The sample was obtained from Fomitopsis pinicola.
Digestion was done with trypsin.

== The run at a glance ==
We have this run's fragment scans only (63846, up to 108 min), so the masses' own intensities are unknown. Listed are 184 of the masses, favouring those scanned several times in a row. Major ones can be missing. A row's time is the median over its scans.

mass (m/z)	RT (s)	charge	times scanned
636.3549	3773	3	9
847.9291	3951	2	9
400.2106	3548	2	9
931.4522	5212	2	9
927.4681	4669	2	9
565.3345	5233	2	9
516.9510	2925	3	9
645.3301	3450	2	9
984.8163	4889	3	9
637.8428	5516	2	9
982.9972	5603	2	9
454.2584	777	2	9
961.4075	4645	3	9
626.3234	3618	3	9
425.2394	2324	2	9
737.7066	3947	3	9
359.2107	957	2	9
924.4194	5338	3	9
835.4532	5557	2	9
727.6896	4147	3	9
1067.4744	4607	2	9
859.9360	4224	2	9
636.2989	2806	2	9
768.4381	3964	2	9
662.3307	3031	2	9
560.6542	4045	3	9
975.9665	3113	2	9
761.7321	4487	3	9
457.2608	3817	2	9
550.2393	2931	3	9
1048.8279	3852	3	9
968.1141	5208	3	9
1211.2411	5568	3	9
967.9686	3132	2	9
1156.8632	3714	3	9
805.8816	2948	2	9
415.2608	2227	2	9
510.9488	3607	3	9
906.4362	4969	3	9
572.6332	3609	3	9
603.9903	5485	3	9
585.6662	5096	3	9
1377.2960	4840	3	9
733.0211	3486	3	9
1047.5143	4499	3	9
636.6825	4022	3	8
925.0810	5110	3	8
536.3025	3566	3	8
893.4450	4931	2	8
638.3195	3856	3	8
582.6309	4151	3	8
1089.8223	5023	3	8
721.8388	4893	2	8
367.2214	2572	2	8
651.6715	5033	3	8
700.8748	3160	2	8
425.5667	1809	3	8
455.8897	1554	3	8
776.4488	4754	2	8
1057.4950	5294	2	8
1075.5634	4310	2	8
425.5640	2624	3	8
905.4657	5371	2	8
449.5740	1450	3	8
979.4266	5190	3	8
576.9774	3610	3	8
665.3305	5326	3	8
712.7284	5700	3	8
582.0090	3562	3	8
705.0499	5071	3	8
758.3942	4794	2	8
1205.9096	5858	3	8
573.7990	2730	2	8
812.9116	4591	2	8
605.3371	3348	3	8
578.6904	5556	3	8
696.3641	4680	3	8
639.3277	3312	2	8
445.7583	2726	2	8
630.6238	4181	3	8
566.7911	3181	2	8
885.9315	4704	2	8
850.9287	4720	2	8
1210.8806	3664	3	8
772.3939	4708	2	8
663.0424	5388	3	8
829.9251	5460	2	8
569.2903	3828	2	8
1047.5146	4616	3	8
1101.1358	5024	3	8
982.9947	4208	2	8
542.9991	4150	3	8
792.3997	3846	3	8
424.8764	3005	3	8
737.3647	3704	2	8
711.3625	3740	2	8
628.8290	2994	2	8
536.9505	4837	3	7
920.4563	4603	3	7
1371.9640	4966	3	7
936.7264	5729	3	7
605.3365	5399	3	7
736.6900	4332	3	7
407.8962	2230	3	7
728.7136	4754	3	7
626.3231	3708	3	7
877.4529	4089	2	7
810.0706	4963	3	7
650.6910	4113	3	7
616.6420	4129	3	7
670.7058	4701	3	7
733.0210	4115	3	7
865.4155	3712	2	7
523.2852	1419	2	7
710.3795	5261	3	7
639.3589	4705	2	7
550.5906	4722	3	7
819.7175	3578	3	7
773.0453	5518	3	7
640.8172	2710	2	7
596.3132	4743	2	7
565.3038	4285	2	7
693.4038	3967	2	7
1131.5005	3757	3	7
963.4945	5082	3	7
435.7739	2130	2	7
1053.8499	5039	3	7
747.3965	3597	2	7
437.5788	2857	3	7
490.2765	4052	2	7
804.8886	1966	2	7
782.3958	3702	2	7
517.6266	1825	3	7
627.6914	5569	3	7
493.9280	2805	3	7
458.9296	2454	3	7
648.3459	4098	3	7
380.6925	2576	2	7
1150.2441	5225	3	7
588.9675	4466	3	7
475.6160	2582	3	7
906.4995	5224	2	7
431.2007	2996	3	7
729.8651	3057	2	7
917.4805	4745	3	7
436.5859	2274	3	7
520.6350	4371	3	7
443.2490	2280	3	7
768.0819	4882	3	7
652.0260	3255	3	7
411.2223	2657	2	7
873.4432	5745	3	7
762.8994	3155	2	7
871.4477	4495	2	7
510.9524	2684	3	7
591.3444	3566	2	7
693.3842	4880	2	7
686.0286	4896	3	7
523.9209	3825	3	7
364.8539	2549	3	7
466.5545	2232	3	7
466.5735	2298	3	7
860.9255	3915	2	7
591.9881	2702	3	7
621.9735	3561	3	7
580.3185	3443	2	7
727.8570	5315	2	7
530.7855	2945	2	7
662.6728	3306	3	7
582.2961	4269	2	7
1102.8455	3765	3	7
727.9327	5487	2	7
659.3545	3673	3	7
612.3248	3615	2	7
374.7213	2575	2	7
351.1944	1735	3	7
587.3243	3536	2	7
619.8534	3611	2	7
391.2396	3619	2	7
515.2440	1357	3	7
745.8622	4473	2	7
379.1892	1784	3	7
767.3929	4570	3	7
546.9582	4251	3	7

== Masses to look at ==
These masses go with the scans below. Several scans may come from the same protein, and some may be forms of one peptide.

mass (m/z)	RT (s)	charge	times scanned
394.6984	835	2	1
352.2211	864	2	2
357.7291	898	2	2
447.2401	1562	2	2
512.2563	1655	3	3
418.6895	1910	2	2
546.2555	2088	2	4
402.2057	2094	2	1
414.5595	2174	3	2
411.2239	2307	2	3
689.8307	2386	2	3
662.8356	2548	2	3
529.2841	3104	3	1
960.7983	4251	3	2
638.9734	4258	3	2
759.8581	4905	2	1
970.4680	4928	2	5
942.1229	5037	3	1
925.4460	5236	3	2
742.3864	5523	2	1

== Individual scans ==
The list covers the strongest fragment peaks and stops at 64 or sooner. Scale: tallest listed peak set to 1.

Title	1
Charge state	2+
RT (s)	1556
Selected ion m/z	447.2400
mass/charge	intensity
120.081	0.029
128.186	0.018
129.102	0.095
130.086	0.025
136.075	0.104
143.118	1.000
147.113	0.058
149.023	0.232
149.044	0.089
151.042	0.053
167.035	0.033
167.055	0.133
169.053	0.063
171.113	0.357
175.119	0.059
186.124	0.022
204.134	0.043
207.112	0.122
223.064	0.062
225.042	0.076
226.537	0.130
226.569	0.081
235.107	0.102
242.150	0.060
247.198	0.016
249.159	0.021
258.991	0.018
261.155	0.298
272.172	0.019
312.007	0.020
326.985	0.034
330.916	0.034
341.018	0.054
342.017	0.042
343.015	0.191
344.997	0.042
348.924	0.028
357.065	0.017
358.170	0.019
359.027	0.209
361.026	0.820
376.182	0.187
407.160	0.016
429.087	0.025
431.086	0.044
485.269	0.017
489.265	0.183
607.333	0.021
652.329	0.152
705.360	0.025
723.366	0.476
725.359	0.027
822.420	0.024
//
Assignments: 147.11 y1 +K | 204.13 y2 +G | 261.16 y3 +G | 376.18 y4 +D | 489.27 y5 +L | 652.33 y6 +Y | 723.37 y7 +A | 171.11 b2 +AV | 242.15 b3 +A | 129.10 y1-H2O | 130.09 y1-NH3 | 186.12 y2-H2O | 358.17 y4-H2O | 705.36 y7-H2O | 143.12 a2 | 207.11 AY-CO internal | 235.11 AY internal | 136.08 immonium Y
What it could be:
1. AVAYLDGGK: 0.99
From: GroES-like protein (FOMPIDRAFT_1025045, S8DWD0, Fomitopsis schrenkii)

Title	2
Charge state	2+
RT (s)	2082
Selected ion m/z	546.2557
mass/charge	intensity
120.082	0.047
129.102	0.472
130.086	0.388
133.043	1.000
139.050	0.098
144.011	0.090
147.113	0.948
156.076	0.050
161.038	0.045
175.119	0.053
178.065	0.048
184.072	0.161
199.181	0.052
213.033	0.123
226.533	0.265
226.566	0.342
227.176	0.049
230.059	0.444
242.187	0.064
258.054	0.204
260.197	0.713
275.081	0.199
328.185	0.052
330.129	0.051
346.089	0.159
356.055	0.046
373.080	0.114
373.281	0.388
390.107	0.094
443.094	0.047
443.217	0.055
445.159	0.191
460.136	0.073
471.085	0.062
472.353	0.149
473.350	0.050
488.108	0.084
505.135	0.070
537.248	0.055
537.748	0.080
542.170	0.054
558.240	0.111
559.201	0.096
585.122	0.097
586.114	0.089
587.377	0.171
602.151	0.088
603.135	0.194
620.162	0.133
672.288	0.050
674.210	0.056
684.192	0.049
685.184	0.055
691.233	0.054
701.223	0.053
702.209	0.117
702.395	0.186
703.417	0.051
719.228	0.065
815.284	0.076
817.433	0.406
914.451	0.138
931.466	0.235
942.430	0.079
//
Assignments: 147.11 y1 +K | 260.20 y2 +L | 373.28 y3 +L | 472.35 y4 +V | 587.38 y5 +D | 817.43 y7 +DD | 931.47 y8 +N | 275.08 b2 +C[Carbamidomethyl]N | 390.11 b3 +D | 505.14 b4 +D | 620.16 b5 +D | 719.23 b6 +V | 129.10 y1-H2O | 130.09 y1-NH3 | 242.19 y2-H2O | 914.45 y8-NH3 | 258.05 b2-NH3 | 373.08 b3-NH3 | 488.11 b4-NH3 | 602.15 b5-H2O | 603.14 b5-NH3 | 701.22 b6-H2O | 702.21 b6-NH3 | 815.28 b7-NH3 | 133.04 a1 | 691.23 a6 | 537.25 precursor-H2O 2+ | 199.18 LL-CO internal | 227.18 LL internal | 328.19 DVL internal | 330.13 DDV internal | 346.09 DDD internal | 443.22 DDVL internal | 445.16 DDDV internal
What it could be:
1. C[Carbamidomethyl]NDDDVLLK: 0.99
From: GroES-like protein (FOMPIDRAFT_1025045, S8DWD0, Fomitopsis schrenkii)

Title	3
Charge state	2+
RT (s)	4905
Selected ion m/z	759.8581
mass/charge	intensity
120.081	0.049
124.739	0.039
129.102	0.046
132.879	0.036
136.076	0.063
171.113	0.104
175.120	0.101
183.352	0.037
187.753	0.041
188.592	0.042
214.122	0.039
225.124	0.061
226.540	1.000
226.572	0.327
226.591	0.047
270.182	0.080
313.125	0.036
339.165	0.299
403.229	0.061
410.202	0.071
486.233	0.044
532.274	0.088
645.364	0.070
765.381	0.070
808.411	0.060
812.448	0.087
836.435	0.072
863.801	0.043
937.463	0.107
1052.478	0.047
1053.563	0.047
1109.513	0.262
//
Assignments: 175.12 y1 +R | 403.23 y3 +LD | 532.27 y4 +E | 645.36 y5 +I | 808.41 y6 +Y | 937.46 y7 +E | 1052.48 y8 +D | 1109.51 y9 +G | 225.12 b2 +[Gln->pyro-Glu]-QL | 339.17 b3 +N | 410.20 b4 +A | 136.08 immonium Y
What it could be:
1. [Gln->pyro-Glu]-QLNAGDEYIELDR: 0.99
From: GroES-like protein (FOMPIDRAFT_1025045, S8DWD0, Fomitopsis schrenkii)

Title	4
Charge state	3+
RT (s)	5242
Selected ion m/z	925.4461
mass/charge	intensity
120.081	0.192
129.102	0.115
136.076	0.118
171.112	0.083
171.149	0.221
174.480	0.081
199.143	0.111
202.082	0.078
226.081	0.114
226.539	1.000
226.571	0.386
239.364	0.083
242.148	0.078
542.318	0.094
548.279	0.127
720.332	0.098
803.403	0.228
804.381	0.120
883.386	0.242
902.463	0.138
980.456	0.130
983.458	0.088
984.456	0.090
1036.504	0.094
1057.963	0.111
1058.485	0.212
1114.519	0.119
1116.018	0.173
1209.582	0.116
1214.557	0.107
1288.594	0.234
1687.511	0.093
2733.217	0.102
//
Assignments: 548.28 y5 | 720.33 y7 +GD | 883.39 y8 +Y | 1214.56 y11 +MTV | 1057.96 y19 2+ | 1114.52 y20 2+ +I | 1288.59 y23 2+ +SNF | 199.14 b2 +VV | 983.46 y18-H2O 2+ | 171.15 a2 | 120.08 immonium F | 136.08 immonium Y
What it could be:
1. VVSNFIMQALRGEDMTVYGDGSQTR: 0.90
From: UDP-glucuronate decarboxylase (FOMPIDRAFT_1047091, S8FY12, Fomitopsis schrenkii)

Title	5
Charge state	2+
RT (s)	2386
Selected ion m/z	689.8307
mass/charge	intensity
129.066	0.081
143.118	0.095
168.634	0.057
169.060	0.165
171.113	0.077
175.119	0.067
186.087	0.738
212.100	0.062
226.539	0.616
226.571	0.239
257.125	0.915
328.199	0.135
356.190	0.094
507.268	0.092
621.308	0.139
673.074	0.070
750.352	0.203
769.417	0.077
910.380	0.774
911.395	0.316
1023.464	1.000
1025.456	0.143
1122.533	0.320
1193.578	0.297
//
Assignments: 175.12 y1 +R | 507.27 y4 +FNA | 621.31 y5 +N | 750.35 y6 +E | 910.38 y7 +C[Carbamidomethyl] | 1023.46 y8 +L | 1122.53 y9 +V | 1193.58 y10 +A | 186.09 b2 +GQ | 257.13 b3 +A | 356.19 b4 +V | 169.06 b2-NH3 | 328.20 a4 | 143.12 AV-CO internal | 171.11 AV internal
What it could be:
1. GQAVLC[Carbamidomethyl]ENFNAR: 0.99
From: GroES-like protein (FOMPIDRAFT_1025045, S8DWD0, Fomitopsis schrenkii)

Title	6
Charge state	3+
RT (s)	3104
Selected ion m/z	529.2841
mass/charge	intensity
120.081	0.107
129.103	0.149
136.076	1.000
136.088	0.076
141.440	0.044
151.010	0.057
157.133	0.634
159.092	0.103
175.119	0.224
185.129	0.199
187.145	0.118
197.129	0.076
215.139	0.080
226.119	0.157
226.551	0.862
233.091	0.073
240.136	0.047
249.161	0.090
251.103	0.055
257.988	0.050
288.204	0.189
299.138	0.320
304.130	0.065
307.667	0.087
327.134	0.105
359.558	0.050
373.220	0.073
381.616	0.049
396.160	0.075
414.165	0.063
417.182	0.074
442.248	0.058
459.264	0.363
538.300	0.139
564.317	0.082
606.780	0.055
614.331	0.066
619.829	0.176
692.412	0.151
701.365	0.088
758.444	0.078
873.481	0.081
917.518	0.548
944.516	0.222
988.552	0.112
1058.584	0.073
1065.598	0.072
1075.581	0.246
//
Assignments: 175.12 y1 +R | 288.20 y2 +I | 564.32 y4 +FE | 692.41 y5 +K | 917.52 y7 +PQ | 459.26 y7 2+ | 988.55 y8 +A | 1075.58 y9 +S | 538.30 y9 2+ | 619.83 y10 2+ +Y | 701.37 y11 2+ +Y | 185.13 b2 +AL | 157.13 a2 | 226.12 PQ internal | 233.09 YS-H2O internal | 251.10 YS internal | 299.14 YY-CO internal | 327.13 YY internal | 414.17 YYS internal | 120.08 immonium F | 136.08 immonium Y
What it could be:
1. ALYYSAPQKFEIR: 0.99
From: GroES-like protein (FOMPIDRAFT_1025045, S8DWD0, Fomitopsis schrenkii)

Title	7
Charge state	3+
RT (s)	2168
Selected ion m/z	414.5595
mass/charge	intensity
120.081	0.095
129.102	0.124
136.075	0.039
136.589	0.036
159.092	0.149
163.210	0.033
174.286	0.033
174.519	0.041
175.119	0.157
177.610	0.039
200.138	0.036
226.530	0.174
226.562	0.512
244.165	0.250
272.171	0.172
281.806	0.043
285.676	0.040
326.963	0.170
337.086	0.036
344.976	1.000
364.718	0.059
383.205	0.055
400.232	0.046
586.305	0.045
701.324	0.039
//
Assignments: 175.12 y1 +R | 272.17 y2 +P | 136.59 y2 2+ | 400.23 y3 +Q | 586.31 y4 +W | 701.32 y5 +D | 200.14 b2 +AK | 383.21 y3-NH3 | 159.09 immonium W
What it could be:
1. AKEVLDWQPR: 0.99
From: UDP-glucuronate decarboxylase (FOMPIDRAFT_1047091, S8FY12, Fomitopsis schrenkii)

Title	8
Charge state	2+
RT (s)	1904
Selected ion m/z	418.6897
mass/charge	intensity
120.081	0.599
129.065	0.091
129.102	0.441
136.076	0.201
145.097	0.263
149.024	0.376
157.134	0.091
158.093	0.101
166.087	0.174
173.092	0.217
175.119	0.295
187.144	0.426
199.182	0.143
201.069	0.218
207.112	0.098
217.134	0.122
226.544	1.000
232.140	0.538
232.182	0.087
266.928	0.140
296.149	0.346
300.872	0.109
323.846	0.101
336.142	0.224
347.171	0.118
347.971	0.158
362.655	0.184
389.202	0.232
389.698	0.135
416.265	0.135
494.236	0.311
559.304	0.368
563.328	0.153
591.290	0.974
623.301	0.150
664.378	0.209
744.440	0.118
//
Assignments: 175.12 y1 +R | 232.14 y2 +G | 347.17 y3 +D | 494.24 y4 +F | 591.29 y5 +P | 296.15 y5 2+ | 158.09 y1-NH3 | 120.08 immonium F
What it could be:
1. MNPFDGR: 0.99
From: UDP-glucuronate decarboxylase (FOMPIDRAFT_1047091, S8FY12, Fomitopsis schrenkii)

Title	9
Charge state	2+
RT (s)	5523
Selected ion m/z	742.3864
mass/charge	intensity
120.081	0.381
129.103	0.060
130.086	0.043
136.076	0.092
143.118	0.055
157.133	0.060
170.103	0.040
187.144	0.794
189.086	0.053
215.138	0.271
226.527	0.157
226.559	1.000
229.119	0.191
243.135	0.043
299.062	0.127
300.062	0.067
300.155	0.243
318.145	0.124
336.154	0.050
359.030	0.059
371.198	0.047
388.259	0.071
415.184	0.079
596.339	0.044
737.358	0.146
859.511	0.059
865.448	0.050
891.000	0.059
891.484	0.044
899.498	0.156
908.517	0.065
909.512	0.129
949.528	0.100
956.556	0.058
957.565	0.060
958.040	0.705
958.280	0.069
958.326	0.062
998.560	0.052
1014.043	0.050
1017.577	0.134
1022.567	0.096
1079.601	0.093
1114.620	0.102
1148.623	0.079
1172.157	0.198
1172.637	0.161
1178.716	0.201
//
Assignments: 388.26 y4 | 859.51 y8 | 1017.58 y10 +GT | 1148.62 y11 +M | 189.09 b2 +TS | 336.15 b3 +F | 129.10 y1-H2O | 130.09 y1-NH3 | 318.15 b3-H2O | 120.08 immonium F
What it could be:
1. TSFMGTLNMLGLAK: 0.90
From: UDP-glucuronate decarboxylase (FOMPIDRAFT_1047091, S8FY12, Fomitopsis schrenkii)

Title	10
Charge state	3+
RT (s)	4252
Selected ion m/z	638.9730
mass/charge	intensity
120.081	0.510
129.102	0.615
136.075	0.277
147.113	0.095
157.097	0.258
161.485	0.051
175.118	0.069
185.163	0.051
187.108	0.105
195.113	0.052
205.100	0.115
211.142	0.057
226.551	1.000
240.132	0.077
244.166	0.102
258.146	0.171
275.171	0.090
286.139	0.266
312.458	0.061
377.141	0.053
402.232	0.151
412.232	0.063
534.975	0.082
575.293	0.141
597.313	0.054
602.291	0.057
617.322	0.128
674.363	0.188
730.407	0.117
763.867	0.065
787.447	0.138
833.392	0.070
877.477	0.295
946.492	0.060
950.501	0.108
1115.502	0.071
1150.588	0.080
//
Assignments: 147.11 y1 +K | 275.17 y2 +Q | 412.23 y3 +H | 575.29 y4 +Y | 674.36 y5 +V | 787.45 y6 +I | 1150.59 y9 +AEY | 763.87 y13 2+ | 157.10 b2 +GV | 258.15 b3 +T | 240.13 b3-H2O | 129.10 a2 | 120.08 immonium F | 136.08 immonium Y
What it could be:
1. GVTMDGGFAEYIVYHQK: 0.99
From: GroES-like protein (FOMPIDRAFT_1025045, S8DWD0, Fomitopsis schrenkii)
Looks chimeric with: GDLLFLTNPSAK, 2+, precursor 638.35. Ions: 286.14 b3 | 402.23 y4 | 617.32 y6 | 730.41 y7 | 877.48 y8

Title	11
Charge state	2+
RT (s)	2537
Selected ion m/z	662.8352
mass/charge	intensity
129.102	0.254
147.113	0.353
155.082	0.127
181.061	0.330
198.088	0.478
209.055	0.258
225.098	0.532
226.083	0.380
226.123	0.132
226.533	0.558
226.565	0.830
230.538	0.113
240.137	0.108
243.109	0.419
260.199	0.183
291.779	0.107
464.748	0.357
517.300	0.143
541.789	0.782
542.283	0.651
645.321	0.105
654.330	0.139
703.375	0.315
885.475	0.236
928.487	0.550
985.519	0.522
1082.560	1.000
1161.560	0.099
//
Assignments: 147.11 y1 +K | 260.20 y2 +L | 517.30 y4 +EQ | 703.38 y5 +W | 928.49 y7 +PQ | 464.75 y7 2+ | 985.52 y8 +G | 1082.56 y9 +P | 541.79 y9 2+ | 243.11 b2 +QN | 129.10 y1-H2O | 225.10 b2-H2O | 226.08 b2-NH3 | 654.33 precursor-NH3 2+ | 155.08 PG internal
What it could be:
1. QNPGPQWEQLK: 0.99
From: GroES-like protein (FOMPIDRAFT_1025045, S8DWD0, Fomitopsis schrenkii)

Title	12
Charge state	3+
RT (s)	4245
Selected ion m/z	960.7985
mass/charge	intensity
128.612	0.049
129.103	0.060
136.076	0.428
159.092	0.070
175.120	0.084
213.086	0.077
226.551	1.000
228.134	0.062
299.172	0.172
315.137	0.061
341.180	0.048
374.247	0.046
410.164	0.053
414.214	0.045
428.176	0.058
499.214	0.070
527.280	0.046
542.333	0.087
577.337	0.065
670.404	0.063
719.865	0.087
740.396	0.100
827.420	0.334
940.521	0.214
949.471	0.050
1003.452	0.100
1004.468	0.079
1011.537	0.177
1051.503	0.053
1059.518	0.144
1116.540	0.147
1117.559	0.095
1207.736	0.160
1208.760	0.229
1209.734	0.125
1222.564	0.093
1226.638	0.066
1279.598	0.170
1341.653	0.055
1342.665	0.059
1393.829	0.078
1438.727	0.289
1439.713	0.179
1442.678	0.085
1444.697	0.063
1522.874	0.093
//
Assignments: 175.12 y1 +R | 577.34 y5 | 740.40 y6 +Y | 827.42 y7 +S | 414.21 y7 2+ | 940.52 y8 +I | 1011.54 y9 +A | 1226.64 y11 +SQ | 1341.65 y12 +D | 1438.73 y13 +P | 719.87 y13 2+ | 1003.45 b9 | 1116.54 b10 +I | 1279.60 b11 +Y | 1442.68 b12 +Y | 341.18 b3-H2O | 213.09 PD internal | 428.18 PDSQ internal | 499.21 PDSQA internal | 136.08 immonium Y | 1342.67 y12 M+1
What it could be:
1. TKEELESDAIYYPDSQAISYSTLTR: 0.99
From: UDP-glucuronate decarboxylase (FOMPIDRAFT_1047091, S8FY12, Fomitopsis schrenkii)
Looks chimeric with: AVQVEGQPIILTGAPALNK, 2+, precursor 960.05. Ions: 299.17 b3 | 527.28 b5 | 542.33 y5 | 1207.74 y12

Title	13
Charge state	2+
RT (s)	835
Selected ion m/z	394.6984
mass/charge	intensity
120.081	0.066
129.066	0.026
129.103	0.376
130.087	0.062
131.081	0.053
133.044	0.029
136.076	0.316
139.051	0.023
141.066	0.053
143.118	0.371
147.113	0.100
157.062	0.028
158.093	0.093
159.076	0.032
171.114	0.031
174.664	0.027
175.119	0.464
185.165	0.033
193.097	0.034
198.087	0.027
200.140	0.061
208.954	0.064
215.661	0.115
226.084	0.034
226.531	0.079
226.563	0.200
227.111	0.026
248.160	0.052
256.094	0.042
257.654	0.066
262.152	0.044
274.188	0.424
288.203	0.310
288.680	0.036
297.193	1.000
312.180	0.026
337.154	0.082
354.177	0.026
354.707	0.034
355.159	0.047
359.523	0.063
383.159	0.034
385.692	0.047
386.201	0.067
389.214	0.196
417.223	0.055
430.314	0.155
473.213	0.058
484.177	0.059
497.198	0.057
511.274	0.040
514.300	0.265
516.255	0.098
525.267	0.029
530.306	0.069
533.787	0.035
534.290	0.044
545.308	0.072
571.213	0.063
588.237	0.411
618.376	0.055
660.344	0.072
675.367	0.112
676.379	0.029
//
Assignments: 175.12 y1 +R | 274.19 y2 +V | 389.21 y3 +D | 545.31 y5 +GV | 158.09 y1-NH3 | 226.08 b2-H2O | 383.16 b4-NH3 | 497.20 b5-H2O | 385.69 precursor-H2O 2+
What it could be:
1. QDGVDVR: 0.90
From: UDP-glucuronate decarboxylase (FOMPIDRAFT_1047091, S8FY12, Fomitopsis schrenkii)

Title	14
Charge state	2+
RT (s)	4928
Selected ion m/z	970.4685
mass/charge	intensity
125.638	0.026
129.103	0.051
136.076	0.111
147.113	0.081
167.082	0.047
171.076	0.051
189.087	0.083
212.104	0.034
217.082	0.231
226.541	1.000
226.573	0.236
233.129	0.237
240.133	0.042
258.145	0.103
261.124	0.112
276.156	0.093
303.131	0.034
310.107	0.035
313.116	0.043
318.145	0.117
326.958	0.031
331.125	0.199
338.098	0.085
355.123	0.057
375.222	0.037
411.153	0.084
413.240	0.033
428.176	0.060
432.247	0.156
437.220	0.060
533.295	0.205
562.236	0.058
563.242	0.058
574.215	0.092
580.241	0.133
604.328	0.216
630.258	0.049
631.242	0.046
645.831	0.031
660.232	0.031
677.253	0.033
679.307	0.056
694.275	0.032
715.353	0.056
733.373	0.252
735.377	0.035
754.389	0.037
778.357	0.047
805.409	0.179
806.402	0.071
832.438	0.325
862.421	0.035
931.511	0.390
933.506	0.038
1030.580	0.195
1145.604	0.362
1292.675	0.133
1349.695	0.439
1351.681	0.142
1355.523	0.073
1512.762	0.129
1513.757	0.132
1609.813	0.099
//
Assignments: 147.11 y1 +K | 276.16 y2 +E | 375.22 y3 +V | 432.25 y4 +G | 533.30 y5 +T | 604.33 y6 +A | 733.37 y7 +E | 832.44 y8 +V | 931.51 y9 +V | 1030.58 y10 +V | 1145.60 y11 +D | 1292.68 y12 +F | 1349.70 y13 +G | 1512.76 y14 +Y | 1609.81 y15 +P | 805.41 y15 2+ | 217.08 b2 +TD | 331.13 b3 +N | 428.18 b4 +P | 129.10 y1-H2O | 258.15 y2-H2O | 313.12 b3-H2O | 411.15 b4-NH3 | 574.22 b5-NH3 | 630.26 b6-H2O | 631.24 b6-NH3 | 189.09 a2 | 303.13 a3 | 212.10 NP internal | 233.13 PY-CO internal | 261.12 PY internal | 318.15 PYG internal | 413.24 DVVV internal | 580.24 PYGFD internal | 679.31 PYGFDV internal | 136.08 immonium Y | 1513.76 y14 M+1
What it could be:
1. TDNPYGFDVVVEATGVEK: 0.99
From: GroES-like protein (FOMPIDRAFT_1025045, S8DWD0, Fomitopsis schrenkii)

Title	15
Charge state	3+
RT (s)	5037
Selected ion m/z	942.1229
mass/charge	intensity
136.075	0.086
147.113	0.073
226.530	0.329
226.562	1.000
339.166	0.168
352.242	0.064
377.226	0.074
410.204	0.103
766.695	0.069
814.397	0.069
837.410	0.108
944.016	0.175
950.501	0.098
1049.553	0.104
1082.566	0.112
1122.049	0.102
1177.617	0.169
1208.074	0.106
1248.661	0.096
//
Assignments: 147.11 y1 +K | 1082.57 y9 | 1122.05 y18 2+ | 1208.07 y20 2+ +GD | 339.17 b3 +[Gln->pyro-Glu]-QLN | 410.20 b4 +A | 136.08 immonium Y
What it could be:
1. [Gln->pyro-Glu]-QLNAGDEYIELDRQNPGPQWEQLK: 0.60
From: GroES-like protein (FOMPIDRAFT_1025045, S8DWD0, Fomitopsis schrenkii), if the peptide is right

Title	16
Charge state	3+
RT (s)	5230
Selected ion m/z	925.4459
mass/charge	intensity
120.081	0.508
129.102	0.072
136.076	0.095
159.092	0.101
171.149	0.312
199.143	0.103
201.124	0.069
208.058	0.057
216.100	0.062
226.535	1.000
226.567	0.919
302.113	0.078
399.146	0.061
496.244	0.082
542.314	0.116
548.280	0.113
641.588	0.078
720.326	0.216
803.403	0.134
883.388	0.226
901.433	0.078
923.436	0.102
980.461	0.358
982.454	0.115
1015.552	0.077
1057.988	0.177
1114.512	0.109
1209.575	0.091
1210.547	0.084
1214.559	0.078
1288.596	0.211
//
Same precursor as scan 4 and at about the same time. Recurring here: that scan's b2, y5, y7, y8, y11, y20 2+ and y23 2+.
Assignments: 548.28 y5 | 720.33 y7 +GD | 883.39 y8 +Y | 982.45 y9 +V | 1214.56 y11 +MT | 1057.99 y19 2+ | 1114.51 y20 2+ +I | 1288.60 y23 2+ +SNF | 199.14 b2 +VV | 171.15 a2 | 120.08 immonium F | 136.08 immonium Y
What it could be:
1. VVSNFIMQALRGEDMTVYGDGSQTR: 0.90
From: UDP-glucuronate decarboxylase (FOMPIDRAFT_1047091, S8FY12, Fomitopsis schrenkii)

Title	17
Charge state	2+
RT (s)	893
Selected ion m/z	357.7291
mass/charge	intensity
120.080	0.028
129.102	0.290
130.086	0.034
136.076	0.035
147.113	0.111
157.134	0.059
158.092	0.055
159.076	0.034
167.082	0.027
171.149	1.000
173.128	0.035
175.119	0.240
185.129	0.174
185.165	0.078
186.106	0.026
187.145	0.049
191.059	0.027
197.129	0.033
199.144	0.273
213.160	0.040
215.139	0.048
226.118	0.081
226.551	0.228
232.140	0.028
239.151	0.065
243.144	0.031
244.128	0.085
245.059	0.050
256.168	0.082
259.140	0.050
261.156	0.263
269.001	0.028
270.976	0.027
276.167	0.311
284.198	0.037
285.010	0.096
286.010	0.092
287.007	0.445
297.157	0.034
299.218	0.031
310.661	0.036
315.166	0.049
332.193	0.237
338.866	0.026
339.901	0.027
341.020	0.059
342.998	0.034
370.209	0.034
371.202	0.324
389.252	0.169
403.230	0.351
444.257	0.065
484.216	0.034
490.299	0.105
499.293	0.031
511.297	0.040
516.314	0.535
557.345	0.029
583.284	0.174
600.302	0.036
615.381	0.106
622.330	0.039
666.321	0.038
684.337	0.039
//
Assignments: 147.11 y1 +K | 261.16 y2 +N | 332.19 y3 +A | 403.23 y4 +A | 516.31 y5 +I | 615.38 y6 +V | 199.14 b2 +VV | 129.10 y1-H2O | 130.09 y1-NH3 | 243.14 y2-H2O | 244.13 y2-NH3 | 315.17 y3-NH3 | 171.15 a2 | 157.13 IA-CO internal | 185.13 IA internal | 185.17 VI-CO internal | 213.16 VI internal | 284.20 VIA internal | 370.21 IAAN internal
What it could be:
1. VVIAANK: 0.98
From: GroES-like protein (FOMPIDRAFT_1025045, S8DWD0, Fomitopsis schrenkii)
Looks chimeric with: VRDPDTLTR, 3+, precursor 358.20. Ions: 175.12 y1 | 276.17 y2 | 371.20 b3 | 389.25 y3 | 490.30 y4 | 583.28 b5

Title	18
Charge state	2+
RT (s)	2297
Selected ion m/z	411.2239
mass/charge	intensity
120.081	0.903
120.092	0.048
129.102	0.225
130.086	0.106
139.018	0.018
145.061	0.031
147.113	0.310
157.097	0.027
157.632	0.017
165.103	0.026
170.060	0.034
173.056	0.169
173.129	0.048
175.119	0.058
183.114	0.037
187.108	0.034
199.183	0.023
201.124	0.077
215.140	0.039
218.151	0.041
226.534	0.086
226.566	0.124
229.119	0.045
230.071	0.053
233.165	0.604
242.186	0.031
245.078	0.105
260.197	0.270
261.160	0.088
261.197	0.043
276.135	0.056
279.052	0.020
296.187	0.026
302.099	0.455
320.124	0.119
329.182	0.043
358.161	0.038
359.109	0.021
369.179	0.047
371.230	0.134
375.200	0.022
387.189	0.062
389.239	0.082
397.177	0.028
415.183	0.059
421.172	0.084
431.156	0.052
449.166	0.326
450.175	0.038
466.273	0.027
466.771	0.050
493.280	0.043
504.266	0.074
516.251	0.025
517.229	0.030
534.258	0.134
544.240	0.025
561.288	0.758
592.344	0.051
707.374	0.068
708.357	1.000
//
Assignments: 147.11 y1 +K | 260.20 y2 +I | 389.24 y3 +E | 504.27 y4 +D | 561.29 y5 +G | 708.36 y6 +F | 261.16 b2 +IF | 129.10 y1-H2O | 130.09 y1-NH3 | 242.19 y2-H2O | 371.23 y3-H2O | 544.24 b5-H2O | 233.17 a2 | 145.06 GD-CO internal | 173.06 GD internal | 245.08 DE internal | 302.10 GDE internal | 320.12 FGD internal | 358.16 DEI internal | 415.18 GDEI internal | 449.17 FGDE internal | 120.08 immonium F
What it could be:
1. IFGDEIK: 0.98
From: GroES-like protein (FOMPIDRAFT_1025045, S8DWD0, Fomitopsis schrenkii)

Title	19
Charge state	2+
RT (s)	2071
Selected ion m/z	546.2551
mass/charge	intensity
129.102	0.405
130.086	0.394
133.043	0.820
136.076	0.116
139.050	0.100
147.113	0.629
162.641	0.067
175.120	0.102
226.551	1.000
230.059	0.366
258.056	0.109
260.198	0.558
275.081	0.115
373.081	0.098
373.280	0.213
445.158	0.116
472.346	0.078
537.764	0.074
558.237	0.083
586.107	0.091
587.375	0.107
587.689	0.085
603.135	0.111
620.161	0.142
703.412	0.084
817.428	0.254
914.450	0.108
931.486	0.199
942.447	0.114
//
Same precursor as scan 2 and at about the same time. Shared peaks include that scan's b2, b5, y1, y2, y3, y4, y5 and y7.
Assignments: 147.11 y1 +K | 260.20 y2 +L | 373.28 y3 +L | 472.35 y4 +V | 587.38 y5 +D | 817.43 y7 +DD | 275.08 b2 +C[Carbamidomethyl]N | 620.16 b5 +DDD | 129.10 y1-H2O | 130.09 y1-NH3 | 914.45 y8-NH3 | 258.06 b2-NH3 | 373.08 b3-NH3 | 603.14 b5-NH3 | 133.04 a1 | 445.16 DDDV internal
What it could be:
1. C[Carbamidomethyl]NDDDVLLK: 0.99
From: GroES-like protein (FOMPIDRAFT_1025045, S8DWD0, Fomitopsis schrenkii)

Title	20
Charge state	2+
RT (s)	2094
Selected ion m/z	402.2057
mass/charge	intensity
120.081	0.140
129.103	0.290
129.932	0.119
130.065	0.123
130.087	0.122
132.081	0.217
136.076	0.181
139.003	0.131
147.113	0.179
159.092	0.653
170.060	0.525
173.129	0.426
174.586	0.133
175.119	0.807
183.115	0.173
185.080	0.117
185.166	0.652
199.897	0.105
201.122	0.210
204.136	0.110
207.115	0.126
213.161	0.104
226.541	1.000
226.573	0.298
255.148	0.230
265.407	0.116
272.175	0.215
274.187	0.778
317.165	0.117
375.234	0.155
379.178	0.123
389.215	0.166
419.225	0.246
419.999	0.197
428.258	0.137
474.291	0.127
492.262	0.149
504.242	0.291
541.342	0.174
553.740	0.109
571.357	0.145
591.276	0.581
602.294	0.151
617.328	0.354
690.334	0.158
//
Assignments: no ion series assigned
What it could be: unidentified

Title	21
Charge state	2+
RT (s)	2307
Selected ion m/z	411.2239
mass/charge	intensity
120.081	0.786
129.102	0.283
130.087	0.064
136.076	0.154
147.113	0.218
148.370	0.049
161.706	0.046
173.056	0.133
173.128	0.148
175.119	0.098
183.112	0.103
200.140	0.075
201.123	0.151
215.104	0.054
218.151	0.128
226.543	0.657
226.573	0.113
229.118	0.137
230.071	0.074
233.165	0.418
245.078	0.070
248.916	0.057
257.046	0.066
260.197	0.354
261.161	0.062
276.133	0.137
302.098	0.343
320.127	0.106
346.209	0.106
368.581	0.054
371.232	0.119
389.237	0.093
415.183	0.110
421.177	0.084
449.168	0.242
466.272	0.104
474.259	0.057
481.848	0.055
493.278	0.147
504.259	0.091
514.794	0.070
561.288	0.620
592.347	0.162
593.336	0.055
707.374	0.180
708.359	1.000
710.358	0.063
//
The same precursor as scan 18 and at about the same time. The peaks in common include scan 18's b2, y1, y2, y3, y4, y5 and y6.
Assignments: 147.11 y1 +K | 260.20 y2 +I | 389.24 y3 +E | 504.26 y4 +D | 561.29 y5 +G | 708.36 y6 +F | 261.16 b2 +IF | 129.10 y1-H2O | 130.09 y1-NH3 | 371.23 y3-H2O | 233.17 a2 | 173.06 GD internal | 245.08 DE internal | 302.10 GDE internal | 320.13 FGD internal | 415.18 GDEI internal | 449.17 FGDE internal | 120.08 immonium F
What it could be:
1. IFGDEIK: 0.98
From: GroES-like protein (FOMPIDRAFT_1025045, S8DWD0, Fomitopsis schrenkii)
Looks chimeric with: LDVFQAK, 2+, precursor 410.73. Ions: 218.15 y2 | 229.12 b2 | 346.21 y3 | 493.28 y4 | 592.35 y5 | 707.37 y6

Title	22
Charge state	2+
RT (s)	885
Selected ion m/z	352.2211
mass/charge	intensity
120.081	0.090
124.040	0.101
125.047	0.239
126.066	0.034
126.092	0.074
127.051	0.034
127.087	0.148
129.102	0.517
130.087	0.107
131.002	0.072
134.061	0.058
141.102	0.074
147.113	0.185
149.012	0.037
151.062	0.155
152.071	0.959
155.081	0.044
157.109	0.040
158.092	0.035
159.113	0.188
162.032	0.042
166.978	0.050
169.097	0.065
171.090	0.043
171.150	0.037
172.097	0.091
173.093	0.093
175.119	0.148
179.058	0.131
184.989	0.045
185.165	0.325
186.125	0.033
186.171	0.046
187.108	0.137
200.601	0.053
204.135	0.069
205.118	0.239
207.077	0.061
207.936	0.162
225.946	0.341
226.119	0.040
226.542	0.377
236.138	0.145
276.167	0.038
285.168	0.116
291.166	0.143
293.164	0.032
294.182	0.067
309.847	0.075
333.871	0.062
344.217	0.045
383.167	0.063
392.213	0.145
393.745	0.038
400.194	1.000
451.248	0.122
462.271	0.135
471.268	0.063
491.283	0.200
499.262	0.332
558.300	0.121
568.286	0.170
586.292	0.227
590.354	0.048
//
Assignments: 147.11 y1 +K | 204.14 y2 +G | 291.17 y3 +S | 392.21 y4 +T | 491.28 y5 +V | 590.35 y6 +V | 129.10 y1-H2O | 130.09 y1-NH3 | 186.13 y2-H2O | 187.11 y2-NH3 | 185.17 a2
What it could be:
1. LVVTSGK: 0.90
From: Serine-threonine kinase receptor-associated protein (FOMPIDRAFT_41601, S8EP15, Fomitopsis schrenkii)

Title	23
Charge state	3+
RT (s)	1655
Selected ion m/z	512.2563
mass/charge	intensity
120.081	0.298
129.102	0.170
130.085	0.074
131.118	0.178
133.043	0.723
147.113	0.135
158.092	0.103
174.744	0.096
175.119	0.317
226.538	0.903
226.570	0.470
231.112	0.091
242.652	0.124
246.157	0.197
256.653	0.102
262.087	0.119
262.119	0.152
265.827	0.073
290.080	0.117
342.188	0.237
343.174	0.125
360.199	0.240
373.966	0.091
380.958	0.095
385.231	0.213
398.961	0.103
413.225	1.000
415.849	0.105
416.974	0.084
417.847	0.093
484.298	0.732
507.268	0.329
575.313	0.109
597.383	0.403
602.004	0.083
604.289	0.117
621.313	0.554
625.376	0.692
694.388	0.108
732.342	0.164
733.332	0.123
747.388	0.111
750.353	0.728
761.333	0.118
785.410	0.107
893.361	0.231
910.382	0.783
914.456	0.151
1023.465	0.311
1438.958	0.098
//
Against scan 5, the neutral mass is about 156.10 Da heavier. The peaks in common include that scan's y1, y4, y5, y6, y7 and y8. Shifted by that mass: scan 5's b2 to 342.19 (b3 here), b3 to 413.23 (b4 here).
Assignments: 175.12 y1 +R | 246.16 y2 +A | 360.20 y3 +N | 507.27 y4 +F | 621.31 y5 +N | 750.35 y6 +E | 910.38 y7 +C[Carbamidomethyl] | 1023.47 y8 +L | 342.19 b3 +RGQ | 413.23 b4 +A | 256.65 b5 2+ +V | 625.38 b6 +L | 785.41 b7 +C[Carbamidomethyl] | 914.46 b8 +E | 158.09 y1-NH3 | 343.17 y3-NH3 | 604.29 y5-NH3 | 732.34 y6-H2O | 733.33 y6-NH3 | 893.36 y7-NH3 | 385.23 a4 | 597.38 a6 | 262.09 C[Carbamidomethyl]E-CO internal | 262.12 NF internal | 290.08 C[Carbamidomethyl]E internal | 120.08 immonium F | 133.04 immonium C(cam)
What it could be:
1. RGQAVLC[Carbamidomethyl]ENFNAR: 0.99
From: GroES-like protein (FOMPIDRAFT_1025045, S8DWD0, Fomitopsis schrenkii)

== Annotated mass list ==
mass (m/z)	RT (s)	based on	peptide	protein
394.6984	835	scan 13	QDGVDVR	UDP-glucuronate decarboxylase (S8FY12)
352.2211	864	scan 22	LVVTSGK	Serine-threonine kinase receptor-associated protein (S8EP15)
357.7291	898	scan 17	VVIAANK	GroES-like protein (S8DWD0)
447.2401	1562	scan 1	AVAYLDGGK	GroES-like protein (S8DWD0)
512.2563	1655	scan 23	RGQAVLC[Carbamidomethyl]ENFNAR	GroES-like protein (S8DWD0)
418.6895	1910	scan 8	MNPFDGR	UDP-glucuronate decarboxylase (S8FY12)
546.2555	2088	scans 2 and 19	C[Carbamidomethyl]NDDDVLLK	GroES-like protein (S8DWD0)
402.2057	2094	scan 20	unknown	-
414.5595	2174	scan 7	AKEVLDWQPR	UDP-glucuronate decarboxylase (S8FY12)
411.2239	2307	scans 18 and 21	IFGDEIK	GroES-like protein (S8DWD0)
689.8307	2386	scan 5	GQAVLC[Carbamidomethyl]ENFNAR	GroES-like protein (S8DWD0)
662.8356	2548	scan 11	QNPGPQWEQLK	GroES-like protein (S8DWD0)
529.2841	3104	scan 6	ALYYSAPQKFEIR	GroES-like protein (S8DWD0)
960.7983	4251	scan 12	TKEELESDAIYYPDSQAISYSTLTR	UDP-glucuronate decarboxylase (S8FY12)
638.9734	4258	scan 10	GVTMDGGFAEYIVYHQK	GroES-like protein (S8DWD0)
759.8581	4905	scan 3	[Gln->pyro-Glu]-QLNAGDEYIELDR	GroES-like protein (S8DWD0)
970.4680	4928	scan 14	TDNPYGFDVVVEATGVEK	GroES-like protein (S8DWD0)
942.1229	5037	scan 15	[Gln->pyro-Glu]-QLNAGDEYIELDRQNPGPQWEQLK (uncertain)	GroES-like protein (S8DWD0), if the peptide is right
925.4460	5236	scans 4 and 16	VVSNFIMQALRGEDMTVYGDGSQTR	UDP-glucuronate decarboxylase (S8FY12)
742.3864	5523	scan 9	TSFMGTLNMLGLAK	UDP-glucuronate decarboxylase (S8FY12)

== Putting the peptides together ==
- Scans 1, 2, 3, 5, 6, 10, 11, 14, 17, 18, 19, 21 and 23: 11 peptides of GroES-like protein (FOMPIDRAFT_1025045, S8DWD0, Fomitopsis schrenkii). These scans cover residues 8-20, 27-35, 101-130, 191-197, 206-247, 281-287 and 301-309 of its 344 residues. Scan 15 may belong here too.
- Scans 4, 7, 8, 9, 12, 13 and 16: 6 peptides of UDP-glucuronate decarboxylase (FOMPIDRAFT_1047091, S8FY12, Fomitopsis schrenkii). These scans cover residues 61-85, 187-200, 257-263, 275-306 and 388-397 of its 420 residues.